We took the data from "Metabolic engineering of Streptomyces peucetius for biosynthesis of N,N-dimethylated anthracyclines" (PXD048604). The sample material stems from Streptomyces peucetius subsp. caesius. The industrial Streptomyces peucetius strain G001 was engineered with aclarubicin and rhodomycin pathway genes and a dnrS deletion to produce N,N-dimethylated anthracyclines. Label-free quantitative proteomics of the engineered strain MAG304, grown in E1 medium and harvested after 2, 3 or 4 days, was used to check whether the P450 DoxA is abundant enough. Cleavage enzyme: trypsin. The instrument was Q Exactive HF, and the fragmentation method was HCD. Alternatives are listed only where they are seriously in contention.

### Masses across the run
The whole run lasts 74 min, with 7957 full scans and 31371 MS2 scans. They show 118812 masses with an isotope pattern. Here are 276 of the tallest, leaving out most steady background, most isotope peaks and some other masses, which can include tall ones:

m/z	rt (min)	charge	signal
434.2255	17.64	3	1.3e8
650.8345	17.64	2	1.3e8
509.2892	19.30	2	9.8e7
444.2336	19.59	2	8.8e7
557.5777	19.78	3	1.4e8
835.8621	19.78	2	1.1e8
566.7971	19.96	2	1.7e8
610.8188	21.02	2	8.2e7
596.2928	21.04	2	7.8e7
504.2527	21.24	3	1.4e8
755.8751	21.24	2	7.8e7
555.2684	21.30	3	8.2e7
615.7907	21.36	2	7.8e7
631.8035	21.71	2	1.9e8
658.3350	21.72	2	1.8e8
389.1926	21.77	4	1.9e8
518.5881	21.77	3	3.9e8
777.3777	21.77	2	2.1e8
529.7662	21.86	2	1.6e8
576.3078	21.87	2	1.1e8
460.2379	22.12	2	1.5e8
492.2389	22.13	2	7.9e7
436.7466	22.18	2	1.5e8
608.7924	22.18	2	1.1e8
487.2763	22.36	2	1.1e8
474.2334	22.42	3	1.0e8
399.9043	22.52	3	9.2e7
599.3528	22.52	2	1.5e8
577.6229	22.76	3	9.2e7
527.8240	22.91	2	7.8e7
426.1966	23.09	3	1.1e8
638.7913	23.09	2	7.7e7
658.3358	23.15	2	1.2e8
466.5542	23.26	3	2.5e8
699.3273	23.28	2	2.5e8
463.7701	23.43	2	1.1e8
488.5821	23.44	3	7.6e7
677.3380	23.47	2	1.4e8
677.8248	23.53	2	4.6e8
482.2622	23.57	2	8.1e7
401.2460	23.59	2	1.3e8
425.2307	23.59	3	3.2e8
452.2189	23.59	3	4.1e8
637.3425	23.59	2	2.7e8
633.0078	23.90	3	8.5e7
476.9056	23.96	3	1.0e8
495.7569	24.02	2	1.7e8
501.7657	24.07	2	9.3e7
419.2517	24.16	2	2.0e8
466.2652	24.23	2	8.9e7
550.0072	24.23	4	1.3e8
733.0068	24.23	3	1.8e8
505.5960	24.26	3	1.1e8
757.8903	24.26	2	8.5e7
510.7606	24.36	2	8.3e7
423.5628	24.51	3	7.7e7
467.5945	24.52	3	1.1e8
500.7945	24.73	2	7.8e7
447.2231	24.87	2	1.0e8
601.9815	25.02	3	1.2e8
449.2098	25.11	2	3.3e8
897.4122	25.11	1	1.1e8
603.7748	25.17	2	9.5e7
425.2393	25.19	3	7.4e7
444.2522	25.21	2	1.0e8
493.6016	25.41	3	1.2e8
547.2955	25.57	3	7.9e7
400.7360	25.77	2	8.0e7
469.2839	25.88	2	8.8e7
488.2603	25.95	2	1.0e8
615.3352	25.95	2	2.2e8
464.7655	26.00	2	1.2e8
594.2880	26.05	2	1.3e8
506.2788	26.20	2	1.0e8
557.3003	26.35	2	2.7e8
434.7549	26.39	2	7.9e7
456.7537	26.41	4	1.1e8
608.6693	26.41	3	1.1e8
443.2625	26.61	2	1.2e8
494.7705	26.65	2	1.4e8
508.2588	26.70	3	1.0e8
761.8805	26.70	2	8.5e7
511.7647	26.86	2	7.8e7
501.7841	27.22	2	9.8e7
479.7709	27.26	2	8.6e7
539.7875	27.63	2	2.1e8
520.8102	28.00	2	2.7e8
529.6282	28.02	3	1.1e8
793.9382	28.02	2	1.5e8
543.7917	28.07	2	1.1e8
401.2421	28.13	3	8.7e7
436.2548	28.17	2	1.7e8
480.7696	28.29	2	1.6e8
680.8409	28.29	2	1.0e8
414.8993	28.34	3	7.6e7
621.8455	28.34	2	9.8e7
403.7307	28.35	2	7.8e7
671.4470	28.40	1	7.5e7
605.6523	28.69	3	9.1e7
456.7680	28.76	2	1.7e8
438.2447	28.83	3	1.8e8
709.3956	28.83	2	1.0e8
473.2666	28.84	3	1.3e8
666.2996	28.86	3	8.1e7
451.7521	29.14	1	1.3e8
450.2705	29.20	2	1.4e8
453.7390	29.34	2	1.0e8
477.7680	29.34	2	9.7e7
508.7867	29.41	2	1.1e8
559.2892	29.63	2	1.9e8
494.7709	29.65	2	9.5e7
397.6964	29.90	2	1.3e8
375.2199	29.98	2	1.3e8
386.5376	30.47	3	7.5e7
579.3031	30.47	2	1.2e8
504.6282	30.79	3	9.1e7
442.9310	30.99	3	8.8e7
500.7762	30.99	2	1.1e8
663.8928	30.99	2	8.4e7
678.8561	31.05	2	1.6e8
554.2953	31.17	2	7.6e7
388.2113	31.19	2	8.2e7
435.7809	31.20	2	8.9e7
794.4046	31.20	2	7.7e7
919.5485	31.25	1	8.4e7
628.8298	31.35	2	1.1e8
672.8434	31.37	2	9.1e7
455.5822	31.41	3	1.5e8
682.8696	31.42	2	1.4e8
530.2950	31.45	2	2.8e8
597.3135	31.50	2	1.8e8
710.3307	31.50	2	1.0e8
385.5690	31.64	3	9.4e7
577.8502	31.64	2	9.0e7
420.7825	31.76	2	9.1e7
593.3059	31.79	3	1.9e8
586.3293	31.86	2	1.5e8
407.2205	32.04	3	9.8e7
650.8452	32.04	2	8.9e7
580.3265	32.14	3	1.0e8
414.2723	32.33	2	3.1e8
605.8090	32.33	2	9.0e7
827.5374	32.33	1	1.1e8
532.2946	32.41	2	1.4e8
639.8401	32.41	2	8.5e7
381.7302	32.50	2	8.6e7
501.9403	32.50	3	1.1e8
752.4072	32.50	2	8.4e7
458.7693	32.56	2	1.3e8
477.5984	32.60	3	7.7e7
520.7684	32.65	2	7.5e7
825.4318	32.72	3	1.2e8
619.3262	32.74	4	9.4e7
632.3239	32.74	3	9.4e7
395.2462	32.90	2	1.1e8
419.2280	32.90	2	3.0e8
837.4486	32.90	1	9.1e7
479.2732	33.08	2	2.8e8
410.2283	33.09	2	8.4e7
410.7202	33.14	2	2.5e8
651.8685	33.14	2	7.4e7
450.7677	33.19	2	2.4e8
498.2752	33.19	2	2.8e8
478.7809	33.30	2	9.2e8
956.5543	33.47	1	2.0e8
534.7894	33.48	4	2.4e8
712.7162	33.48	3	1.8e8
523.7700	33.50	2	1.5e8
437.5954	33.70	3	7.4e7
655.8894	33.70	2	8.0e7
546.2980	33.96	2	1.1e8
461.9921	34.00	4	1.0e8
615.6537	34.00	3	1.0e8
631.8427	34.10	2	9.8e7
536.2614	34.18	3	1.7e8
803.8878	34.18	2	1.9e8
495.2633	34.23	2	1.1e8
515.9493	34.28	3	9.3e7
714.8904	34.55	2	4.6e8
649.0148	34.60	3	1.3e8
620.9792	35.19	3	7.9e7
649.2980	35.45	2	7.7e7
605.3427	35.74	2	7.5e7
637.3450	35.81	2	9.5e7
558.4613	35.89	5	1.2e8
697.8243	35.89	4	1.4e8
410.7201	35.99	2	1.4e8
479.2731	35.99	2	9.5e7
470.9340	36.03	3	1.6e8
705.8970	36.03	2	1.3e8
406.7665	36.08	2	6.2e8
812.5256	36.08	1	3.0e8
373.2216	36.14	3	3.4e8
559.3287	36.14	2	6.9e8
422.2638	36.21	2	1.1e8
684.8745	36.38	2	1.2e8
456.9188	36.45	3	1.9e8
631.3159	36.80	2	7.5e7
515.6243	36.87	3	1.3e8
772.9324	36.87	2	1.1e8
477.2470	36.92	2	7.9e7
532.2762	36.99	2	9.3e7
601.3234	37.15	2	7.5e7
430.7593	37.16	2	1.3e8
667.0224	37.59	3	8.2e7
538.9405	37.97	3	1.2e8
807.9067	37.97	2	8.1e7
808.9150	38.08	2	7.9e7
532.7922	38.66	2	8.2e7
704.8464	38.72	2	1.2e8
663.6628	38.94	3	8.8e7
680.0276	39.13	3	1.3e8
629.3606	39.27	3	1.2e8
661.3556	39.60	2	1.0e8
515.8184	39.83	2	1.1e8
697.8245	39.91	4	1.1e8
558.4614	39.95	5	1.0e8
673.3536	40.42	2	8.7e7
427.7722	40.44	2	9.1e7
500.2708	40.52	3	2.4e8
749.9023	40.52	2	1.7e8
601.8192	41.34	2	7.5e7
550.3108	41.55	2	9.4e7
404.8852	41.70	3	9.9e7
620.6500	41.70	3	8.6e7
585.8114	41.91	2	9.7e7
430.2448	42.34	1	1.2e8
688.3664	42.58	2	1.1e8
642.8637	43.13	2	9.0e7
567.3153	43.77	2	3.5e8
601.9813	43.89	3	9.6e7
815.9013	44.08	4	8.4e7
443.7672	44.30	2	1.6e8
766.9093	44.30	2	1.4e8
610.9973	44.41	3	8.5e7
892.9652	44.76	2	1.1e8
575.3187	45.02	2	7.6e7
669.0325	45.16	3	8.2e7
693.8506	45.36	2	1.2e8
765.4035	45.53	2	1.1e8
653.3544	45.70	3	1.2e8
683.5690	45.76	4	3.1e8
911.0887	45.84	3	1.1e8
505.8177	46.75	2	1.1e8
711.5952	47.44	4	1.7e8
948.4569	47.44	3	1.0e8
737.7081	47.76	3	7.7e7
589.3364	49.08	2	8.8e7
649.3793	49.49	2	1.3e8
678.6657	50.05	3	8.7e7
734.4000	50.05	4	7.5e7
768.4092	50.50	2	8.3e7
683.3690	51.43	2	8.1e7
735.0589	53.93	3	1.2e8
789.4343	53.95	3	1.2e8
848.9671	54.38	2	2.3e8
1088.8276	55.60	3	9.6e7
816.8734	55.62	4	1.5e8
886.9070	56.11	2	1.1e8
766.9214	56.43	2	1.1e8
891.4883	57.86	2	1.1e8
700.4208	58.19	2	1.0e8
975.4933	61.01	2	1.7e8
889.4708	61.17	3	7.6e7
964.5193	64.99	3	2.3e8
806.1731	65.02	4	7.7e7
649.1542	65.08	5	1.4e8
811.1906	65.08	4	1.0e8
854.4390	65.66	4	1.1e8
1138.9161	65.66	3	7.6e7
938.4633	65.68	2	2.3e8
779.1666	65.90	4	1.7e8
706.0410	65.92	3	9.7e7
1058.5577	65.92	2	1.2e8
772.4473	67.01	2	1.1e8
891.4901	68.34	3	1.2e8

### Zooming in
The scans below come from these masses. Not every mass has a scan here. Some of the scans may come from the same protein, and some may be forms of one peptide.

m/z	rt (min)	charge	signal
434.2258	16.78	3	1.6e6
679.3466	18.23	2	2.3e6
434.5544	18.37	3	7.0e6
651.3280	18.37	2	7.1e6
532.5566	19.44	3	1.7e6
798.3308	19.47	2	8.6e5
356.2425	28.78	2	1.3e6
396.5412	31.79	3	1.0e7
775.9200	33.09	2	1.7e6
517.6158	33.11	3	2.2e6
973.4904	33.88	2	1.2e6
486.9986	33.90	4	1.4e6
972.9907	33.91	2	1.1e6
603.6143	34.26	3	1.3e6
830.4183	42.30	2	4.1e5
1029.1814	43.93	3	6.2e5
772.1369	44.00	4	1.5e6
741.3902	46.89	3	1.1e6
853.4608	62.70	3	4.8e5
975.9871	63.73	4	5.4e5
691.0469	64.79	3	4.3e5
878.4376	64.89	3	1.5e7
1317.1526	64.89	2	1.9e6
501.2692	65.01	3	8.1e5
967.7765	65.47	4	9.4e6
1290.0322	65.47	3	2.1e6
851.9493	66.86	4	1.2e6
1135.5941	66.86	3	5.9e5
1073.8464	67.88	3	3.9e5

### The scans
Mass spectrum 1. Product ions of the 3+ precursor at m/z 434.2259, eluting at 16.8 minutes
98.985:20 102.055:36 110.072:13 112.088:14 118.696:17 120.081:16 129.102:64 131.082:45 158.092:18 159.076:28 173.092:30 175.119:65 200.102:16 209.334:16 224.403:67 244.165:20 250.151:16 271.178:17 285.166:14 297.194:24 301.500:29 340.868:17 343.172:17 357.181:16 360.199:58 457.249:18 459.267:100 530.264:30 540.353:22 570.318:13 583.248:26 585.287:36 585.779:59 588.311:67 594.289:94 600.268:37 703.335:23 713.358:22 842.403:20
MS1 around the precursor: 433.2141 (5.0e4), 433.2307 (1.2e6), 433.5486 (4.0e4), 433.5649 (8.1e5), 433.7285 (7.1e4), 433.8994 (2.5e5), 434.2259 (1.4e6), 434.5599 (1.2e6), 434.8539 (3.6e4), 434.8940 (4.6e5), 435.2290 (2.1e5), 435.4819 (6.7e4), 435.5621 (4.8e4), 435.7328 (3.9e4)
Fragment ions: imm. E 102.055, imm. R-NH3 112.088, y1-NH3 158.092, y1 175.119, internal QR 285.166, y3-NH3 343.172, b6++ 357.181, y3 360.199, y4 459.267, y9++ 530.264, y10-H2O++ 585.287, y10-NH3++ 585.779, y5 588.311, y10++ 594.289, y6 703.335, b6 713.358, b7 842.403
Best candidate: IQREADEVNAR (prob. 0.99)

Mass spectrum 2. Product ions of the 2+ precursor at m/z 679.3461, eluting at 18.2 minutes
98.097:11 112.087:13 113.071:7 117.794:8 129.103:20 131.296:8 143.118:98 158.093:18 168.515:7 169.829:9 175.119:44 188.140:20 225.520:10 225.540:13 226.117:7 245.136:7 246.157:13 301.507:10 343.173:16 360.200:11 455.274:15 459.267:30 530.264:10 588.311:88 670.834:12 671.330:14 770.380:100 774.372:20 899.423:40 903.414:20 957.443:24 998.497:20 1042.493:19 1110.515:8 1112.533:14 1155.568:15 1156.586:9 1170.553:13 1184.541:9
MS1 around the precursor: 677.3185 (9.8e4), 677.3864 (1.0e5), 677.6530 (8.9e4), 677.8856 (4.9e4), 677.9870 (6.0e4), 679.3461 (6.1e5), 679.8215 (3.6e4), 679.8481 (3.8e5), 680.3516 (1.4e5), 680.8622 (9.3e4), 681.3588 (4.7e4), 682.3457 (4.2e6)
Against scan 1, the neutral mass is about 57.02 Da heavier. Shared peaks include scan 1's y1, y3, y4, y5 and y9++. Moved by the same mass: scan 1's b6 to 770.380, b7 to 899.423.
Fragment ions: imm. R-NH3 112.087, a1 143.118, y1-NH3 158.093, y1 175.119, y2 246.157, y3-NH3 343.173, y3 360.200, b3 455.274, y4 459.267, y9++ 530.264, y5 588.311, precursor-NH3++ 670.834, precursor-NH3++ 13C 671.330, b6 770.380, y7 774.372, b7 899.423, y8 903.414, b8 998.497, y9-NH3 1042.493, b9 1112.533, y10-NH3 1170.553
Best candidate: (cam)-IQREADEVNAR (prob. 0.70) / another sequence or form (prob. 0.30)

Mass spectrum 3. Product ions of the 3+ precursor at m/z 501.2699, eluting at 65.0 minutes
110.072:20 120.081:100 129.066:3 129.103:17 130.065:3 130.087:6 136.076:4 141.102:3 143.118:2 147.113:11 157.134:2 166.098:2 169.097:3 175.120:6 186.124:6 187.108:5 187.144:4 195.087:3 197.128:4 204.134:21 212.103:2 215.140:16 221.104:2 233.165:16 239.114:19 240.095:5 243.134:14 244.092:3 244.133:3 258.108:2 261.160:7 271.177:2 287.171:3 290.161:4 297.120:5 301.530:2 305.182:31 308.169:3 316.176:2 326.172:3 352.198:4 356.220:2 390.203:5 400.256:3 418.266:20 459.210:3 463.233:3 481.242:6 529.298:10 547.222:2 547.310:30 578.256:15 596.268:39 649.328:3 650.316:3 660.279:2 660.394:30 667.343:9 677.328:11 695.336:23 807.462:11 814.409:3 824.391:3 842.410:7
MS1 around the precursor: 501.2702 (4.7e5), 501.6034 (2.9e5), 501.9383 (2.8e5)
Fragment ions: imm. H 110.072, imm. F 120.081, y1-H2O 129.103, y1-NH3 130.087, y1 147.113, y2-H2O 186.124, y2-NH3 187.108, internal TL-CO 187.144, internal TL-H2O 197.128, y2 204.134, internal TL 215.140, b2-H2O 221.104, internal FL-CO 233.165, b2 239.114, internal LE 243.134, internal FL 261.160, y3-H2O 287.171, y3 305.182, b3 352.198, internal LEL 356.220, internal FLE 390.203, y4-H2O 400.256, y4 418.266, internal TLED 459.210, b4-H2O 463.233, b4 481.242, y5-H2O 529.298, y5 547.310, b5-H2O 578.256, b5 596.268, y6 660.394, a6 667.343, b6-H2O 677.328, b6 695.336, y7 807.462, a7 814.409, b7-H2O 824.391, b7 842.410
Best candidate: HTLEDVFLELTGK (prob. 0.99)

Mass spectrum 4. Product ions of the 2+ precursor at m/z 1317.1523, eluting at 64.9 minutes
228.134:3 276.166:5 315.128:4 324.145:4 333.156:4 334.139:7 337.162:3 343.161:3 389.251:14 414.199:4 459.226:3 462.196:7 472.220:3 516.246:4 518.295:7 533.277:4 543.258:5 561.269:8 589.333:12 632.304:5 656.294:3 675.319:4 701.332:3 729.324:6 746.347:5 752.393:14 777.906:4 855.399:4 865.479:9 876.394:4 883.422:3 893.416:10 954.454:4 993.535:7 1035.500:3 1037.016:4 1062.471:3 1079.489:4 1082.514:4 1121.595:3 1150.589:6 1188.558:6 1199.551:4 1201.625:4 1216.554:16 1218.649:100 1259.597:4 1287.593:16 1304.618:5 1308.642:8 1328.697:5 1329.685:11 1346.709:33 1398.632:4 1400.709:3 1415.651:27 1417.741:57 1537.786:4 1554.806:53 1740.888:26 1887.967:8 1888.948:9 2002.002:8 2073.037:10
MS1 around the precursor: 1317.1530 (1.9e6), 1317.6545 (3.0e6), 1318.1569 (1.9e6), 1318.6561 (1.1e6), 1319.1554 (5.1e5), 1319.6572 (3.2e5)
Fragment ions: internal AGV 228.134, y2 276.166, internal WH 324.145, internal ANF 333.156, b3 334.139, internal HAQ 337.162, internal DAGV 343.161, y3 389.251, b5 462.196, y4 518.295, b6-H2O 543.258, b6 561.269, y5 589.333, b7 632.304, b8-NH3 729.324, b8 746.347, y6 752.393, y13++ 777.906, y7 865.479, b9-NH3 876.394, b9 893.416, y8 993.535, y17++ 1037.016, b10-NH3 1062.471, b10 1079.489, y9 1121.595, y20++ 1150.589, a11 1188.558, y10-NH3 1201.625, b11 1216.554, y10 1218.649, a12 1259.597, b12 1287.593, precursor-NH3++ 1308.642, y11-H2O 1328.697, y11-NH3 1329.685, y11 1346.709, b13-NH3 1398.632, y12-NH3 1400.709, b13 1415.651, y12 1417.741, y13-NH3 1537.786, y13 1554.806, y14 1740.888, y15 1887.967, y16 2002.002, y17 2073.037
Best candidate: AFDAGVANFWHAQPQQLYAELTR (prob. 0.99)

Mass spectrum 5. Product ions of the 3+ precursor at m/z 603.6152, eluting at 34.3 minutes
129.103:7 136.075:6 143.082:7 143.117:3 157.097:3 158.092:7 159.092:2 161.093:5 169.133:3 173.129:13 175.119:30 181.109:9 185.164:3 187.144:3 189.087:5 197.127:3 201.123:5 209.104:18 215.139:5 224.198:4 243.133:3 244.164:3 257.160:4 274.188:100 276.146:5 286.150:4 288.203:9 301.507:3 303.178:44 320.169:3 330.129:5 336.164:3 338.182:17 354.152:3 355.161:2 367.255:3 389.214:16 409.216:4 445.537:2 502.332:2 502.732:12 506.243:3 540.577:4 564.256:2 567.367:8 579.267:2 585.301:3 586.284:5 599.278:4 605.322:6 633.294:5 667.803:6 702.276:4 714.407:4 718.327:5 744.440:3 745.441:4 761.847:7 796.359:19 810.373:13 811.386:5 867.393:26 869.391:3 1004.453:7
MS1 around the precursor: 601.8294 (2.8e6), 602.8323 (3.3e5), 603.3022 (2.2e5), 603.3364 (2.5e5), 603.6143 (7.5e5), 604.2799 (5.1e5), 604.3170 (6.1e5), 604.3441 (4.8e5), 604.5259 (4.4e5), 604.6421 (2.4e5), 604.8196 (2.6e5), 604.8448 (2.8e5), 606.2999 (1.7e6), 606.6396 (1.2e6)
Fragment ions: y1-NH3 158.092, imm. W 159.092, a2 161.093, y1 175.119, b2 189.087, b4-H2O 355.161, y7++ 506.243, y4 579.267, y9++ 599.278, y10++ 667.803, y11++ 718.327, y12++ 761.847, y13++ 810.373
Best candidate: STPSTHADRFEWMSR as its M+1 isotope (prob. 0.99)

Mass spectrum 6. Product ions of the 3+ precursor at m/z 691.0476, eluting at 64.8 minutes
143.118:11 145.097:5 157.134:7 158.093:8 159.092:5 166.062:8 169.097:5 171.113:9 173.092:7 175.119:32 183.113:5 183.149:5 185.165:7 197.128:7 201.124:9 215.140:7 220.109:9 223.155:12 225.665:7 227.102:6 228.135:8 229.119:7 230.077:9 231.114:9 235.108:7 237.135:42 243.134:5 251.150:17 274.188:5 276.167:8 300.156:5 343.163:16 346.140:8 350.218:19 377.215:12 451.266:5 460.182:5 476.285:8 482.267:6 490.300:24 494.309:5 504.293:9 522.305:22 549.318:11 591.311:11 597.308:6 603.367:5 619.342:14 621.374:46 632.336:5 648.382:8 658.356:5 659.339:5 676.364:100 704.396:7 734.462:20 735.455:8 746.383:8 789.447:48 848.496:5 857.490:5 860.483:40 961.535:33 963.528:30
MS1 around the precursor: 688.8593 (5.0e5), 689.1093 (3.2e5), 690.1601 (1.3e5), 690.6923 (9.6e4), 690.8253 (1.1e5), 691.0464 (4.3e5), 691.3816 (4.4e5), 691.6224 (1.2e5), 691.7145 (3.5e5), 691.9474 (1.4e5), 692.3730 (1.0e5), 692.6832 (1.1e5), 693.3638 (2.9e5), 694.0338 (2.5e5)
Fragment ions: internal AV-CO 143.118, internal TA-CO 145.097, y1-NH3 158.093, internal AV 171.113, internal TA 173.092, y1 175.119, internal IT-H2O 197.128, internal IT 215.140, internal HI-CO 223.155, internal LN 228.135, internal ND 230.077, b2 237.135, internal EL 243.134, internal HI 251.150, y2 276.167, internal LGE 300.156, internal LND 343.163, b3 350.218, y3 377.215, b4 451.266, b9++ 482.267, y4 490.300, a5 494.309, b5-H2O 504.293, b5 522.305, b6-H2O 603.367, y5 619.342, b6 621.374, y6-H2O 658.356, y6-NH3 659.339, y6 676.364, b7 734.462, y7 789.447, b8 848.496, y8 860.483, y9 961.535, b9 963.528
Best candidate: VHITAVLNDFTALGELTTR (prob. 0.99)

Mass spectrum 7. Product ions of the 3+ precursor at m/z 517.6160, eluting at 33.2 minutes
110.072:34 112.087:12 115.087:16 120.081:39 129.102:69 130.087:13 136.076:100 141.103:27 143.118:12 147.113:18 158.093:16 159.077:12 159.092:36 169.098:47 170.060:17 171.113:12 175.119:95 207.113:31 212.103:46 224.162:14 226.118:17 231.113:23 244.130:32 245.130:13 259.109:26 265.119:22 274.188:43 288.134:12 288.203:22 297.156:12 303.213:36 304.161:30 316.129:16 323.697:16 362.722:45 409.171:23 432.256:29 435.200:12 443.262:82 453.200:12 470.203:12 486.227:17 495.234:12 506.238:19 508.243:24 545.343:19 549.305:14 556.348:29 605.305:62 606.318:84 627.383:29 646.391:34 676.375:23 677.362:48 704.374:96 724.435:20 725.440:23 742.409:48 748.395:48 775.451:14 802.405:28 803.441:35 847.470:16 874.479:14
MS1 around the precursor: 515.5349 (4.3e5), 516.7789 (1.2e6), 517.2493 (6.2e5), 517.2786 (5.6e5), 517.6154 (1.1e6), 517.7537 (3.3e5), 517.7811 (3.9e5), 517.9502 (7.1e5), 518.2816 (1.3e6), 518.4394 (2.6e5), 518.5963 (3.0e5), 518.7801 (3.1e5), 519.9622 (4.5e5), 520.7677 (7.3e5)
Fragment ions: imm. R-NH3 112.087, imm. Y 136.076, y1-NH3 158.093, y1 175.119, b3 435.200, b4 506.238, y5 549.305, b5 605.305, y6 606.318, a6 676.375, y7 677.362, b6 704.374, y8 748.395, a7 775.451, b7 803.441, y9 847.470, b8 874.479
Best candidate: RYDAVVVAAGSTVSR (prob. 0.99)

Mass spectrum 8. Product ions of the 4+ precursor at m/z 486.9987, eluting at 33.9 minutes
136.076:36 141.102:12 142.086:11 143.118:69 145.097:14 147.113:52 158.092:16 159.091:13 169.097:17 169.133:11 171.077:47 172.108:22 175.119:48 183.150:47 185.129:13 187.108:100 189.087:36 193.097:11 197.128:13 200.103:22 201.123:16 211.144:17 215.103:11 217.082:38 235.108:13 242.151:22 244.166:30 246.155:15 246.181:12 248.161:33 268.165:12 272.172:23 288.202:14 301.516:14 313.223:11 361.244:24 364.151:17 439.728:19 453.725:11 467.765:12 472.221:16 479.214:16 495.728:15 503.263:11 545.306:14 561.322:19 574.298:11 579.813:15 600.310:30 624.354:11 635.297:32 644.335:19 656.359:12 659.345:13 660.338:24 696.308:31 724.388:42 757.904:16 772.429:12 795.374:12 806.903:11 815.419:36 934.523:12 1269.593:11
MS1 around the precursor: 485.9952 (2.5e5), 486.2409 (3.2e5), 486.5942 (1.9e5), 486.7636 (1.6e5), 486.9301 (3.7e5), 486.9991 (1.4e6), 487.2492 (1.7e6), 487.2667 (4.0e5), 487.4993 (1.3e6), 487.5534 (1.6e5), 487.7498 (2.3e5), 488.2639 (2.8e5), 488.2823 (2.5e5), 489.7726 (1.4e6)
Fragment ions: imm. Y 136.076, y1 147.113, a2 189.087, b2 217.082, y2 248.161, y3 361.244, internal YAE 364.151, y8++ 467.765, y5 561.322, y11-NH3++ 656.359, y6 724.388, y13++ 757.904, y14-NH3++ 806.903, y14++ 815.419, y8 934.523
Best candidate: TDVN(deam)GETRHPLYAELTK (prob. 0.90)

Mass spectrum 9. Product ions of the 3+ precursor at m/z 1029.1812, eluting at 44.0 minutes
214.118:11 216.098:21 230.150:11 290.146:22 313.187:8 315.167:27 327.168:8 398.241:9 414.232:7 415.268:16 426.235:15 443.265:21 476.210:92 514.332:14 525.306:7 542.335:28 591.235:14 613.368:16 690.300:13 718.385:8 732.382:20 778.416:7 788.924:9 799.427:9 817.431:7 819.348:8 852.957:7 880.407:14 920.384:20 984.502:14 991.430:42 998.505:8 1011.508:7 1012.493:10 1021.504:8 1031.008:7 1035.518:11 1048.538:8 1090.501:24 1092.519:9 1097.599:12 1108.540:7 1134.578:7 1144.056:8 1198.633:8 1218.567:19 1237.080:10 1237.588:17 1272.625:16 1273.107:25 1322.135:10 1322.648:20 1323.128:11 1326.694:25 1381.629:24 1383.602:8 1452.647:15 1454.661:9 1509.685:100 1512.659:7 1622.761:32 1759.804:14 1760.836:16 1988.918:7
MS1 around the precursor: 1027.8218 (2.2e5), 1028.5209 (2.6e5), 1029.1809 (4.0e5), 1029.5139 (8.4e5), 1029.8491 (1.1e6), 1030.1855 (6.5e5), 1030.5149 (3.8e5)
Fragment ions: internal NV 214.118, internal TN 216.098, b2 230.150, y2 290.146, internal NVV 313.187, internal TNV 315.167, b3-NH3 327.168, internal TNVV 414.232, a4 415.268, b4-NH3 426.235, b4 443.265, y4 476.210, a5 514.332, b5-NH3 525.306, b5 542.335, y5 591.235, b6 613.368, y6 690.300, b15++ 732.382, b16++ 788.924, b8 799.427, b17++ 817.431, y7 819.348, b18++ 852.957, y16++ 880.407, y8 920.384, b11 984.502, y9 991.430, b20++ 998.505, y10 1090.501, b12 1097.599, y21++ 1108.540, y22++ 1144.056, b13 1198.633, y11 1218.567, y24++ 1237.080, y24++ 13C 1237.588, y25++ 1272.625, y26++ 1322.135, y26++ 13C 1322.648, b14 1326.694, y12 1381.629, y13 1452.647, y14 1509.685, y15 1622.761, y16 1759.804, y18 1988.918
Best candidate: KTNVVAGEAGGITQHIGAYQVATEVN(deam)GEDR (prob. 0.99)

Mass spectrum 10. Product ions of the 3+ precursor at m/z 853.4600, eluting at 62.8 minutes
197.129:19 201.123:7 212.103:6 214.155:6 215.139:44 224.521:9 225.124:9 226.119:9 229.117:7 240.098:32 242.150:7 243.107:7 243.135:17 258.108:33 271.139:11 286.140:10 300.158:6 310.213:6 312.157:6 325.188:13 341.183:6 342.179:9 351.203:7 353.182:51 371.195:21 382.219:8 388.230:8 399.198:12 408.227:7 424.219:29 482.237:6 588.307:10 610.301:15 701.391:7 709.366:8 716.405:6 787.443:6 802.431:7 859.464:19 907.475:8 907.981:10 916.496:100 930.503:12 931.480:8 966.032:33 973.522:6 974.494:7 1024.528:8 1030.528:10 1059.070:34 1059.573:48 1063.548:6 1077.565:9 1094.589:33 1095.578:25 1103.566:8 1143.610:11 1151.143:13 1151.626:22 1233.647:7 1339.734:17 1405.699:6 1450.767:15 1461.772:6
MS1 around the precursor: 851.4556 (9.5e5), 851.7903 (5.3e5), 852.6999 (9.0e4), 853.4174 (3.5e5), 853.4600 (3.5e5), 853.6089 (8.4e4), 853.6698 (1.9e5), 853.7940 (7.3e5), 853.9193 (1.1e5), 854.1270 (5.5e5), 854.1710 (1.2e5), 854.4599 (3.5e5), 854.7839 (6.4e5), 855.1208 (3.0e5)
Fragment ions: internal VP 197.129, internal QL-CO 214.155, internal TI 215.139, internal PQ 226.119, b2-H2O 240.098, internal QL 242.150, b2 258.108, internal VPQ 325.188, y6++ 351.203, b3-H2O 353.182, b3 371.195, internal PQR 382.219, y3 388.230, b4-H2O 424.219, y5 588.307, b5-H2O 610.301, y6 701.391, b6-H2O 709.366, y7 802.431, y8 859.464, y16-H2O++ 907.475, y16-NH3++ 907.981, y16++ 916.496, y9 930.503, y17++ 966.032, y18++ 1059.070, y10-H2O 1059.573, y10 1077.565, y19++ 1094.589, y20++ 1151.143, y13 1450.767
Best candidate: EQLAWVPQRPYLFAGTIAENVR (prob. 0.99)

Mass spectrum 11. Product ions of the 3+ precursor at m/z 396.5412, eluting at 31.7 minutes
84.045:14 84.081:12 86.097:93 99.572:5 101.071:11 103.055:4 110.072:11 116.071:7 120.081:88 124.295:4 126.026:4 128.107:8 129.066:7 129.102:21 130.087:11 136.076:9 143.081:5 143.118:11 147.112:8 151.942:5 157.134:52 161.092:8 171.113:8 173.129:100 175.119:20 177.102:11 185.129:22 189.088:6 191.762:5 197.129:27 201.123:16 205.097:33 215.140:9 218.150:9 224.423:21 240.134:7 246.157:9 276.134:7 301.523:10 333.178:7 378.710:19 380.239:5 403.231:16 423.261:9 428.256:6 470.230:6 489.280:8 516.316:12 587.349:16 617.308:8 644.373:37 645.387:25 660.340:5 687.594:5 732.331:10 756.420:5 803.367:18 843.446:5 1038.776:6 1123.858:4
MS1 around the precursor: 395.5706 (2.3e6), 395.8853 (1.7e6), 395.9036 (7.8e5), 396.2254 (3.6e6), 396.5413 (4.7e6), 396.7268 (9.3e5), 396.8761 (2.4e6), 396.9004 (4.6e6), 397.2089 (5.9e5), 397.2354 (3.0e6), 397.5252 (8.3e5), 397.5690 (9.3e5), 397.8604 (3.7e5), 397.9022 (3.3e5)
Fragment ions: imm. E-H2O 84.045, imm. K-NH3 84.081, imm. L/I 86.097, imm. H 110.072, imm. F 120.081, y1-H2O 129.102, y1-NH3 130.087, y1 147.112, a2 173.129, b2 201.123, y3 333.178, y5 617.308, y6 732.331, y7 803.367
Best candidate: TVALADFHGEK (prob. 0.99)

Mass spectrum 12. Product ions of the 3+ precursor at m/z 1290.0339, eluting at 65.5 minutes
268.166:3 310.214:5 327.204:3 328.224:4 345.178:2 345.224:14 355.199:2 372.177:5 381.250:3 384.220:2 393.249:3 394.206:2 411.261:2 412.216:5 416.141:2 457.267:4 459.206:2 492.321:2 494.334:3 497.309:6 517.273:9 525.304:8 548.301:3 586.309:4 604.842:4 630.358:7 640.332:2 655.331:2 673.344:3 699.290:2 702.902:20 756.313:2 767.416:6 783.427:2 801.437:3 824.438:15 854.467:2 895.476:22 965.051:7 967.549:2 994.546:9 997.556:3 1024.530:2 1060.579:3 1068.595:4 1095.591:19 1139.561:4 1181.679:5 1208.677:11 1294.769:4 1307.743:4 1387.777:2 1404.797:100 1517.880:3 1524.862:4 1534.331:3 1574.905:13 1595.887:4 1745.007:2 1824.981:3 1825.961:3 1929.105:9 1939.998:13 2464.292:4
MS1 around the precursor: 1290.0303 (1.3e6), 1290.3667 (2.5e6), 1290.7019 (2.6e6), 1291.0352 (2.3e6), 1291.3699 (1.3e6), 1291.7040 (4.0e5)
Fragment ions: internal PVA 268.166, b3-H2O 310.214, b3 328.224, internal ESK 345.178, y3 345.224, internal PSGL 355.199, internal LEE 372.177, internal PVAL 381.250, internal PVIT 411.261, b4 457.267, internal LEES 459.206, internal PVALL 494.334, y5 517.273, internal PSGLGI 525.304, y11++ 548.301, b5 586.309, y12++ 604.842, y6 630.358, b6-H2O 655.331, b6 673.344, y14++ 702.902, y7 767.416, b7-H2O 783.427, b7 801.437, y8 824.438, y9 895.476, y20++ 965.051, y10 994.546, b9 997.556, b10 1068.595, y11 1095.591, b11 1181.679, y12 1208.677, b12 1294.769, y13 1307.743, y14-NH3 1387.777, y14 1404.797, y15 1517.880, b14 1524.862, y32++ 1534.331, y16 1574.905, b15 1595.887, y18 1745.007, y20 1929.105, b19 1939.998, b25 2464.292
Best candidate: TILEESKPVALLTEAGGDDPSGLGIPVITVAGHLGDAVR (prob. 0.99)

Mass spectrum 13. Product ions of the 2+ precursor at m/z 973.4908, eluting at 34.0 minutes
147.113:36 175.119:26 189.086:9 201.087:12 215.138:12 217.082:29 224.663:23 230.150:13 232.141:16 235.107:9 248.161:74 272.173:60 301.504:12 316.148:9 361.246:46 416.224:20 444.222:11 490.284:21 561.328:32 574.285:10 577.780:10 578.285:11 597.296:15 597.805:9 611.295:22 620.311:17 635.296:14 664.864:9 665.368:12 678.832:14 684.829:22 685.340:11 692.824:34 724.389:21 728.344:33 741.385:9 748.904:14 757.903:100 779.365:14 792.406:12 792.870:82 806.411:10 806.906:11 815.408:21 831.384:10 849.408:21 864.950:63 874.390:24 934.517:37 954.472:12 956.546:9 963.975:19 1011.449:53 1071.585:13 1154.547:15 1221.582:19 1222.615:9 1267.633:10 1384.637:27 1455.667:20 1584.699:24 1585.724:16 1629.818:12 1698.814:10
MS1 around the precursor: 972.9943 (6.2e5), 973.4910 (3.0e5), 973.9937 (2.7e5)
Fragment ions: y1 147.113, a2 189.086, internal AE 201.087, internal LT 215.138, b2 217.082, y2-H2O 230.150, internal YA 235.107, y2 248.161, b3 316.148, y3 361.246, internal GETR 444.222, y4 490.284, y5 561.328, internal PLYAE 574.285, b11++ 611.295, y11++ 664.864, y11++ 13C 665.368, b12++ 692.824, y6 724.389, b13++ 728.344, y13-H2O++ 748.904, y13++ 757.903, b14++ 792.870, y14-H2O++ 806.411, y14-NH3++ 806.906, y14++ 815.408, b15++ 849.408, y15++ 864.950, b8 874.390, y8 934.517, precursor-H2O++ 963.975, b9 1011.449, y9 1071.585, b11 1221.582, b12 1384.637, b13 1455.667, b14 1584.699, y14 1629.818
Best candidate: TDVN(deam)GETRHPLYAELTK as its M+1 isotope (prob. 0.90)

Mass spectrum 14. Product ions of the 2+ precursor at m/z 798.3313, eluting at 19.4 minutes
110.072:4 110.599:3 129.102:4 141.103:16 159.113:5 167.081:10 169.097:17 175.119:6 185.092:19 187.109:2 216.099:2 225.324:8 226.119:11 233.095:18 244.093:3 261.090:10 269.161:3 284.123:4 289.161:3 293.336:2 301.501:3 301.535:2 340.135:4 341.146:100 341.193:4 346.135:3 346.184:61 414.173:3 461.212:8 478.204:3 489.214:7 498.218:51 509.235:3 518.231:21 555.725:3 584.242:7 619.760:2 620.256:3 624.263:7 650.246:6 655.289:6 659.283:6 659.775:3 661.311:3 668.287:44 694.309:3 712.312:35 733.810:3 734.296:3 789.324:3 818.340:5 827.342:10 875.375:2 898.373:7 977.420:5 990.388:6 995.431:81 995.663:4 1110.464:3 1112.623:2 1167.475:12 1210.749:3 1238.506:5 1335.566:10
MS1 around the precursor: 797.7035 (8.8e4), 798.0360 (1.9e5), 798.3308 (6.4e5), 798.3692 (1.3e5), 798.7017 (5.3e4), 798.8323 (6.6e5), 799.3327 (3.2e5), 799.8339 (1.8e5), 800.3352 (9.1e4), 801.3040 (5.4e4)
Fragment ions: imm. H 110.072, internal PA-CO 141.103, internal PA 169.097, y1 175.119, internal PAG 226.119, a2 233.095, internal AGD 244.093, b2 261.090, internal DPA 284.123, y3 289.161, b3-H2O 340.135, internal PAGD 341.146, y4 346.184, y9++ 414.173, y5 461.212, internal PADGH 478.204, y11-H2O++ 489.214, y11++ 498.218, internal PAGDPA 509.235, y6 518.231, y12++ 555.725, y13++ 584.242, y14++ 619.760, y14++ 13C 620.256, y7 655.289, y15-H2O++ 659.283, y15-NH3++ 659.775, y15++ 668.287, y8 712.312, y16++ 733.810, precursor-H2O++ 789.324, y9 827.342, y10 898.373, y11-H2O 977.420, y11 995.431, y12 1110.464, y13 1167.475, y14 1238.506, y15 1335.566
Best candidate: EMPAGDPADGHGN(deam)GGGR (prob. 0.99)

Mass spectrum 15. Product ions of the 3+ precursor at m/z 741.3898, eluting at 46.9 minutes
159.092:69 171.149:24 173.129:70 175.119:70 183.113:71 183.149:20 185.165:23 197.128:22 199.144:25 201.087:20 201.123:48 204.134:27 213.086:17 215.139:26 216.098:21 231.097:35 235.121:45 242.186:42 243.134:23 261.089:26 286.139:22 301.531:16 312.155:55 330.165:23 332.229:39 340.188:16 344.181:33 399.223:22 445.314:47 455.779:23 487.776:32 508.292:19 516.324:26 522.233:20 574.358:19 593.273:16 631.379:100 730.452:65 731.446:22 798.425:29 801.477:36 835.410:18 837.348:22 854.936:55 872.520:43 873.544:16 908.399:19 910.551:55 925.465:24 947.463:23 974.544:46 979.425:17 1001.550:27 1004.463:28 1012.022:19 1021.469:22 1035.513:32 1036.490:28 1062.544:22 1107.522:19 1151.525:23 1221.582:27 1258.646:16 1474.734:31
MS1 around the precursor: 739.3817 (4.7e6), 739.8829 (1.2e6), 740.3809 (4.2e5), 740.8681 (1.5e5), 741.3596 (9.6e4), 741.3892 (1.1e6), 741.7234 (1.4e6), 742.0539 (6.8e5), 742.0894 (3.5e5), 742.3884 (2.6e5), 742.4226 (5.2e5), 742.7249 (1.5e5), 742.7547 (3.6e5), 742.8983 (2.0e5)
Fragment ions: imm. W 159.092, a2 173.129, b2-H2O 183.113, internal EA 201.087, b2 201.123, y2 204.134, internal TE-H2O 213.086, internal EL-CO 215.139, internal TE 231.097, internal PH 235.121, internal LK 242.186, internal EL 243.134, internal VGE 286.139, b3-H2O 312.155, b3 330.165, y3 332.229, internal TEL 344.181, internal VGEL 399.223, y4 445.314, internal PHSEA 522.233, y5 574.358, y6 631.379, y7 730.452, y8 801.477, y16++ 854.936, y9 872.520, y10 1001.550, b10 1035.513, b11 1221.582, y14 1474.734
Best candidate: VTELAPHSEAWEAAVGELKGK (prob. 0.99)

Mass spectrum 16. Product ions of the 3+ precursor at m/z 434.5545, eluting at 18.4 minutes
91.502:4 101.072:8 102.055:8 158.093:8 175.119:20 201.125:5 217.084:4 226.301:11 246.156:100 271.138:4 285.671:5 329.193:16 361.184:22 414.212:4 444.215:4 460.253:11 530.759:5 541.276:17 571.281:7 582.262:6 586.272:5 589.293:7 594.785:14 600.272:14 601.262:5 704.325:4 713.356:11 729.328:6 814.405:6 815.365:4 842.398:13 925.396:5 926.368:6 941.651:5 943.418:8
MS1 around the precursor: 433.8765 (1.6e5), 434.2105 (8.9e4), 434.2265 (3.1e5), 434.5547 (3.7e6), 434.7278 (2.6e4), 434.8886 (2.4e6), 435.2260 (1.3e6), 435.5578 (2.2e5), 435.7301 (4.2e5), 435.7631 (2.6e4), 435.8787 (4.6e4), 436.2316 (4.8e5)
Compared with scan 1, the neutral mass is about 0.99 Da heavier. Recurring here: that scan's b6, b7 and y1. Moved by the same mass, divided by the ion's charge: that scan's y3 to 361.184, y4 to 460.253, y5 to 589.293, y6 to 704.325, y9++ to 530.759.
Fragment ions: imm. Q 101.072, imm. E 102.055, y1-NH3 158.093, y1 175.119, y2 246.156, y3 361.184, internal QRE 414.212, y4 460.253, y9++ 530.759, y5-H2O 571.281, y10-NH3++ 586.272, y5 589.293, y10++ 594.785, y6 704.325, b6 713.356, a7 814.405, b7 842.398
Best candidate: IQREADEVN(deam)AR (prob. 0.99)

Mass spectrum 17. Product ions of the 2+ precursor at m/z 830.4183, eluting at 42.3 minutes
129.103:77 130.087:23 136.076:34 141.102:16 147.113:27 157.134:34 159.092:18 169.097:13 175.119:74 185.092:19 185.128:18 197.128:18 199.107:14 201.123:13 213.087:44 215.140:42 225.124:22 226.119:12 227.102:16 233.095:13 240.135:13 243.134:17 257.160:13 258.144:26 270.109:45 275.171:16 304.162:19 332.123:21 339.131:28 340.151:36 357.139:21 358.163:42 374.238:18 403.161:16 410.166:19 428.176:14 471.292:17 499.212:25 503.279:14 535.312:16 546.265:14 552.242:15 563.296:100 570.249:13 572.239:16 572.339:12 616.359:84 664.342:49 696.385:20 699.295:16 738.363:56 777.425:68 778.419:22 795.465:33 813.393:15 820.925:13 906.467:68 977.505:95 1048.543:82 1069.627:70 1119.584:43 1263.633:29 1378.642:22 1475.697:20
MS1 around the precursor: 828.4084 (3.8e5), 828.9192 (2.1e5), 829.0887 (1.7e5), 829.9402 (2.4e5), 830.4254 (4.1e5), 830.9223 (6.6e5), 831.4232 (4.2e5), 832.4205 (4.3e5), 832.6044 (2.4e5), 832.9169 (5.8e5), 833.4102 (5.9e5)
Fragment ions: imm. Y 136.076, a2 157.134, y1 175.119, internal PD-CO 185.092, b2 185.128, internal LT-H2O 197.128, internal TP 199.107, internal PD 213.087, internal LT 215.140, internal EL-H2O 225.124, internal PGA 226.119, internal EL 243.134, internal PDG 270.109, internal PDGS 357.139, internal PDGSA 428.176, internal PDGSAA 499.212, y5-NH3 546.265, y5 563.296, y6 664.342, y15++ 738.363, y7 777.425, y8 906.467, y9 977.505, y10 1048.543, y11 1119.584, y13 1263.633
Best candidate: ALPDGSAAAELTPGAYR (prob. 0.90)

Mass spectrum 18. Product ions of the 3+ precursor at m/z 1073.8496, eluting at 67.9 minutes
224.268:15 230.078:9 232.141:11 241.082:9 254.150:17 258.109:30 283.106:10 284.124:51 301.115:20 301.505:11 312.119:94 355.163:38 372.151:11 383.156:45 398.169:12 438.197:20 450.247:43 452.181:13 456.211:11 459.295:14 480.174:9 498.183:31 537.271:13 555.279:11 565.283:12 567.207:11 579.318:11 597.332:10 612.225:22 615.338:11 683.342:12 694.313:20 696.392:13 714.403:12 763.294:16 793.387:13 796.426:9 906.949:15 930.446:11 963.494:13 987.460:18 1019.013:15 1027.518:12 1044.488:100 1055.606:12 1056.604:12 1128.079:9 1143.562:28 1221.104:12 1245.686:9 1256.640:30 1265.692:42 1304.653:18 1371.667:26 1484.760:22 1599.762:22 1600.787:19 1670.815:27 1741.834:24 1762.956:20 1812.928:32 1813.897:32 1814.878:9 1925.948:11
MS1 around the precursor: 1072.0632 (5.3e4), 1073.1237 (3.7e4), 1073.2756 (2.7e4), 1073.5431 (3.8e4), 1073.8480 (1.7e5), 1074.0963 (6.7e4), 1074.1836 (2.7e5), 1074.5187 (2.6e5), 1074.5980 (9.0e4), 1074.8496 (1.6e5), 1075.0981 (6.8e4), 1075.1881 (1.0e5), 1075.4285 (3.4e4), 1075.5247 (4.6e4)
Fragment ions: internal DN 230.078, y2 232.141, b2 241.082, internal AAD 258.109, a3 284.124, internal ADN 301.115, b3 312.119, a4 355.163, internal AADN 372.151, b4 383.156, internal ADNP 398.169, y4 450.247, internal PADAT 456.211, b5-H2O 480.174, b5 498.183, internal PADATV 555.279, b6 612.225, y6 694.313, b8-NH3 763.294, y7 793.387, y18++ 906.949, y8 930.446, y19++ 963.494, y9 987.460, y20-NH3++ 1019.013, y20++ 1027.518, y10 1044.488, y11 1143.562, y12 1256.640, y26++ 1304.653, y13 1371.667, y14 1484.760, y15 1599.762, y16 1670.815, y17 1741.834, y19 1925.948
Best candidate: (pyro)-QEAADNPADATVQIAAADLDLVGGHVEDAFGR (prob. 0.99)

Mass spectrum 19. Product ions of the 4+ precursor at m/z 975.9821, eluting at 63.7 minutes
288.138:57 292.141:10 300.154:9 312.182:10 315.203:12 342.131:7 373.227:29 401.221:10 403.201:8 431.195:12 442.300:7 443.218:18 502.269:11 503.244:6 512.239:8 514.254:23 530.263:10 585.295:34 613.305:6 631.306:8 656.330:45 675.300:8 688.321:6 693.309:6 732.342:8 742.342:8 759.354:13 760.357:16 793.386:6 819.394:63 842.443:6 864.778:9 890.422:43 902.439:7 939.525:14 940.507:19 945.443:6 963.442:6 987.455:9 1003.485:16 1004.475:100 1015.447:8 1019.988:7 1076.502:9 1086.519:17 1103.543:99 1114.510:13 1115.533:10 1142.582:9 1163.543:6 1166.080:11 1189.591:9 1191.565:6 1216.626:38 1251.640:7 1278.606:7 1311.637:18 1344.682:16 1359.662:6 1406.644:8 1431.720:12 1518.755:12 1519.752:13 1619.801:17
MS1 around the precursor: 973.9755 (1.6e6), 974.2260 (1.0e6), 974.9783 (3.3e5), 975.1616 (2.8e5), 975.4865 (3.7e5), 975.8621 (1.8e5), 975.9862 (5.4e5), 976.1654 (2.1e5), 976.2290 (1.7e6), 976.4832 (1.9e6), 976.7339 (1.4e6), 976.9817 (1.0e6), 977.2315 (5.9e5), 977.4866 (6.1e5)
Fragment ions: b3 288.138, internal PGH 292.141, internal GIE 300.154, y2 312.182, a4 373.227, b4 401.221, internal MGIE 431.195, y3 443.218, a5 502.269, y4 514.254, b5 530.263, y5 585.295, b6-H2O 613.305, b6 631.306, y6 656.330, b7-H2O 742.342, b7 760.357, y7 819.394, y8 890.422, y9-NH3 987.455, y9 1004.475, b21-NH3++ 1076.502, y10-NH3 1086.519, y10 1103.543, y22++ 1166.080, y11 1216.626, y25++ 1311.637, y12 1344.682, y13 1431.720, y14 1518.755, y14 13C 1519.752, y15 1619.801
Best candidate: VMGIETEYGISVPGHPNANAMLTSSQIVNAYAAAMHR (prob. 0.99)

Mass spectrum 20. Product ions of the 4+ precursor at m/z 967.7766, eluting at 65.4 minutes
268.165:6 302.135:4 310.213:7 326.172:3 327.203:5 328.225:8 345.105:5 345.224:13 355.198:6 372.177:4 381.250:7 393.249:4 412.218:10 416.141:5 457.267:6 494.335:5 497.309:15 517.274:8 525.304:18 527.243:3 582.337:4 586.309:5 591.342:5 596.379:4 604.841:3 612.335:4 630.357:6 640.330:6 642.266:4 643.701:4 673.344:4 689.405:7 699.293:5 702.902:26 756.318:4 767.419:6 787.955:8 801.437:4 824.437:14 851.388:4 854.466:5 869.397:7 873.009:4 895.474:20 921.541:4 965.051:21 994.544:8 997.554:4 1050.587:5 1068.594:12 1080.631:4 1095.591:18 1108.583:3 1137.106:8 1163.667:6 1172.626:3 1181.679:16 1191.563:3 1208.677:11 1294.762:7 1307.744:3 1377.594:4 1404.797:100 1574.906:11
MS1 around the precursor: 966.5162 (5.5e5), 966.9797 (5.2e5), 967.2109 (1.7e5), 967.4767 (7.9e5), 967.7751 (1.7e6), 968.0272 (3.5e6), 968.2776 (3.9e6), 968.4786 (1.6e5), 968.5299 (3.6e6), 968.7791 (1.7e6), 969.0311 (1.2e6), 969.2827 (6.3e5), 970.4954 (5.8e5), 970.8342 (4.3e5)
The same neutral mass as scan 12, at another charge and at about the same time. The peaks in common include scan 12's y11, y12, y12++, y13, y14, y14++, y16 and y20++.
Fragment ions: internal PVA 268.165, internal TEA 302.135, b3-H2O 310.213, b3 328.225, internal GGDD 345.105, y3 345.224, internal PSGL 355.198, internal LEE 372.177, internal PVAL 381.250, internal PSGLG 412.218, b4 457.267, internal PVALL 494.335, y5 517.274, internal PSGLGI 525.304, y18+++ 582.337, b5 586.309, b11++ 591.342, y12++ 604.841, y6 630.357, y20+++ 643.701, b6 673.344, b13-H2O++ 689.405, y14++ 702.902, y7 767.419, y16++ 787.955, b7 801.437, y8 824.437, y18++ 873.009, y9 895.474, y20++ 965.051, y10 994.544, b9 997.554, b10-H2O 1050.587, b10 1068.594, y11 1095.591, y23++ 1108.583, y24++ 1137.106, b11-H2O 1163.667, y25++ 1172.626, b11 1181.679, y12 1208.677, b12 1294.762, y13 1307.744, y14 1404.797, y16 1574.906
Best candidate: TILEESKPVALLTEAGGDDPSGLGIPVITVAGHLGDAVR (prob. 0.99)

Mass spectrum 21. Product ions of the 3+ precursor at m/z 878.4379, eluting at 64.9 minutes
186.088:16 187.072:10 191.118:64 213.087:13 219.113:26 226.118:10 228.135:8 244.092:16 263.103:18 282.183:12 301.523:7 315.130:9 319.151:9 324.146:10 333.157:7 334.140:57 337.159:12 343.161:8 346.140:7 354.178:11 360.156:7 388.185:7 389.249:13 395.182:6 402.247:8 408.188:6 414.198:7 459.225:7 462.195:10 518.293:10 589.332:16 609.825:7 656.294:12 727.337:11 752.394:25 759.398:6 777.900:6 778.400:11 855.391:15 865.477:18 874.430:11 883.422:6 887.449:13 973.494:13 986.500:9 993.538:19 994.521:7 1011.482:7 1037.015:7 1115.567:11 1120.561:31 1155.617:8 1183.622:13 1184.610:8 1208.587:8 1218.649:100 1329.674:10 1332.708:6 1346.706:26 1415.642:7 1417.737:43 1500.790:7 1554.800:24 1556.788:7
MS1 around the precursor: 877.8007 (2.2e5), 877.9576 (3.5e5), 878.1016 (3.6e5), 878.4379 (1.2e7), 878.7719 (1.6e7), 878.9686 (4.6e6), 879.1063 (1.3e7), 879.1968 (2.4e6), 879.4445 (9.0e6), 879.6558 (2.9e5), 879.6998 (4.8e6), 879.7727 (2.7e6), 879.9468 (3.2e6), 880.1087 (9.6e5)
Same neutral mass as scan 4, at another charge and at about the same time. Recurring here: scan 4's y7, y8, y10, y11, y12, y13, y13++ and y17++.
Fragment ions: internal DA 187.072, a2 191.118, b2 219.113, internal QP 226.118, internal AGV 228.135, internal DAG 244.092, internal FD 263.103, internal WH 324.146, internal ANF 333.157, b3 334.140, internal HAQ 337.159, internal DAGV 343.161, y3 389.249, internal WHA 395.182, b5 462.195, y4 518.293, y5 589.332, y10++ 609.825, y6 752.394, y13++ 777.900, y13++ 13C 778.400, y7 865.477, y8 993.538, y17++ 1037.015, y10 1218.649, y11-NH3 1329.674, y11 1346.706, b13 1415.642, y12 1417.737, y13 1554.800
Best candidate: AFDAGVANFWHAQPQQLYAELTR (prob. 0.99)
Likely interfering peptide: ANAPAIVFVDEIDAVGR (2+, m/z 878.97): b2 186.088, b4 354.178, y4 402.247, y7 759.398, y8 874.430, y9 973.494, y10 1120.561, y12 1332.708

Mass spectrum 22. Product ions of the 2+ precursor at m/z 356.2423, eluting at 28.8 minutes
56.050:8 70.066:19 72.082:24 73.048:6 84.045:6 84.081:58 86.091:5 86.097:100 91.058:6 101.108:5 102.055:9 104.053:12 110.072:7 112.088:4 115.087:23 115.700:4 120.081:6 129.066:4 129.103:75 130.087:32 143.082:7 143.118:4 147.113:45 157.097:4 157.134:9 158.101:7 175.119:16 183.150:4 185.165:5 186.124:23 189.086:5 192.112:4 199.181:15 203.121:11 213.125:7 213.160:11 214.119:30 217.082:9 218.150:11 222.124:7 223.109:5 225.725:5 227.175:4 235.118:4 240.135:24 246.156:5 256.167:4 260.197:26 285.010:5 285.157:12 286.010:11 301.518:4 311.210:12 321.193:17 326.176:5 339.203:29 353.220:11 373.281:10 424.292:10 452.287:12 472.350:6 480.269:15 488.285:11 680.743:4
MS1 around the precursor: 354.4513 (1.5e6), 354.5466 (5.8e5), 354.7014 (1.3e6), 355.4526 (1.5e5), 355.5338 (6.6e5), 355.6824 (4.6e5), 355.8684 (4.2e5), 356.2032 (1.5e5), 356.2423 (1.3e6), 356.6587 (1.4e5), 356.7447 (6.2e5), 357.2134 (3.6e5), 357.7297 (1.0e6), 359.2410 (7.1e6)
Fragment ions: imm. P 70.066, imm. V 72.082, imm. K-NH3 84.081, imm. L/I 86.097, imm. K 101.108, y1-H2O 129.103, y1-NH3 130.087, y1 147.113, a2 157.134, y2 260.197, b4 353.220, a5 424.292, b5 452.287
Best candidate: ALPAVLK (prob. 0.35) / VGVPVLK (prob. 0.25) / another sequence or form (prob. 0.40)
Different peptides fit this precursor.

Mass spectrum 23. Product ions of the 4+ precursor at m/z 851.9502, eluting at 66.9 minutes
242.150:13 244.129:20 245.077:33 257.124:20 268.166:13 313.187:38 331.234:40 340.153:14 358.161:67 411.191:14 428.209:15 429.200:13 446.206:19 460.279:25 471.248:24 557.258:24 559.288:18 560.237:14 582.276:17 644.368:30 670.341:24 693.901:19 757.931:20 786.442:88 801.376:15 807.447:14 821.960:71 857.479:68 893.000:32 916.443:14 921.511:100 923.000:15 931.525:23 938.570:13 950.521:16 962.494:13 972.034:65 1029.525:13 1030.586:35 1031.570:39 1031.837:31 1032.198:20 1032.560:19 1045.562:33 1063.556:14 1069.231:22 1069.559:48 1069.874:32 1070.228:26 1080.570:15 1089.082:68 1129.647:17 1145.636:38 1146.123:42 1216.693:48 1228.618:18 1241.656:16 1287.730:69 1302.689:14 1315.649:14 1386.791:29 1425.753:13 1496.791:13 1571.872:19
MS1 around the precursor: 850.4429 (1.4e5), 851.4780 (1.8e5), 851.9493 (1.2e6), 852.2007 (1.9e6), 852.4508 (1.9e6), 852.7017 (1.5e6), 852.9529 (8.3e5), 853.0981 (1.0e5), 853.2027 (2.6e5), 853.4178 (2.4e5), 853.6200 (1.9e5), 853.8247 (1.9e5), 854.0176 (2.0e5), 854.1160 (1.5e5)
Fragment ions: internal QL 242.150, internal DK 244.129, internal DE 245.077, internal AGQ 257.124, b3 313.187, y3 331.234, internal LDE-H2O 340.153, internal LDE 358.161, b4-NH3 411.191, b4 428.209, internal MADK 446.206, y4 460.279, internal LDEL 471.248, b5 557.258, y12++ 644.368, b6 670.341, y13++ 693.901, y14++ 757.931, y15++ 786.442, b7 801.376, y16++ 821.960, y17++ 857.479, y18++ 893.000, y19++ 921.511, y8 931.525, y20++ 972.034, y9 1030.586, y21++ 1045.562, y31+++ 1069.231, y31+++ 13C 1069.559, y22-NH3++ 1080.570, y22++ 1089.082, y10 1129.647, y23++ 1145.636, y11 1216.693, b11 1228.618, y12 1287.730, y26++ 1302.689, b12 1315.649, y13 1386.791, y15 1571.872
Best candidate: AQLDELMADKLSFTGAAAGQVASVVSRVEEIAK (prob. 0.99)

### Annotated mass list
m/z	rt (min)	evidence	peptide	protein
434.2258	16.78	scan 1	IQREADEVNAR	-
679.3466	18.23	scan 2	(cam)-IQREADEVNAR (uncertain)	-
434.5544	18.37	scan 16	IQREADEVN(deam)AR	-
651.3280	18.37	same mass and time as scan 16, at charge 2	IQREADEVN(deam)AR	-
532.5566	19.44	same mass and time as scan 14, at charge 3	EMPAGDPADGHGN(deam)GGGR	-
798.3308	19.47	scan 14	EMPAGDPADGHGN(deam)GGGR	-
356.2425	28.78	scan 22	ALPAVLK (only a guess)	-
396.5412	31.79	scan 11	TVALADFHGEK	-
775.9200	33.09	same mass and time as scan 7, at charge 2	RYDAVVVAAGSTVSR	-
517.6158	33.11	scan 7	RYDAVVVAAGSTVSR	-
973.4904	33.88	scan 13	TDVN(deam)GETRHPLYAELTK as its M+1 isotope	-
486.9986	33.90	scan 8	TDVN(deam)GETRHPLYAELTK	-
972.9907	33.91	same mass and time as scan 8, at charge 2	TDVN(deam)GETRHPLYAELTK	-
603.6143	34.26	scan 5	STPSTHADRFEWMSR as its M+1 isotope	leuA
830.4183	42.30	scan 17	ALPDGSAAAELTPGAYR	ABC transporter ATP-binding protein (A0ABY6I3D5)
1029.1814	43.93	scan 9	KTNVVAGEAGGITQHIGAYQVATEVN(deam)GEDR	-
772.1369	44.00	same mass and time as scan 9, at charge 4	KTNVVAGEAGGITQHIGAYQVATEVN(deam)GEDR	-
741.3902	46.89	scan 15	VTELAPHSEAWEAAVGELKGK	-
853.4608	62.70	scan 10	EQLAWVPQRPYLFAGTIAENVR	-
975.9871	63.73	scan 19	VMGIETEYGISVPGHPNANAMLTSSQIVNAYAAAMHR	-
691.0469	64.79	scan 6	VHITAVLNDFTALGELTTR	-
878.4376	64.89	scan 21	AFDAGVANFWHAQPQQLYAELTR	-
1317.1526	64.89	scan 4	AFDAGVANFWHAQPQQLYAELTR	-
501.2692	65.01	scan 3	HTLEDVFLELTGK	ABC transporter ATP-binding protein (A0ABY6I3D5)
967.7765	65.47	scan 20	TILEESKPVALLTEAGGDDPSGLGIPVITVAGHLGDAVR	-
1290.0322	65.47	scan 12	TILEESKPVALLTEAGGDDPSGLGIPVITVAGHLGDAVR	-
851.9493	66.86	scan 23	AQLDELMADKLSFTGAAAGQVASVVSRVEEIAK	-
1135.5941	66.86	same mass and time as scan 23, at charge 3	AQLDELMADKLSFTGAAAGQVASVVSRVEEIAK	-
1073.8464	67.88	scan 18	(pyro)-QEAADNPADATVQIAAADLDLVGGHVEDAFGR	-

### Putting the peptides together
- Scans 3 and 17: 2 peptides of ABC transporter ATP-binding protein (OGH68_08335, A0ABY6I3D5). These scans cover residues 244-260 and 292-304 of its 308 residues.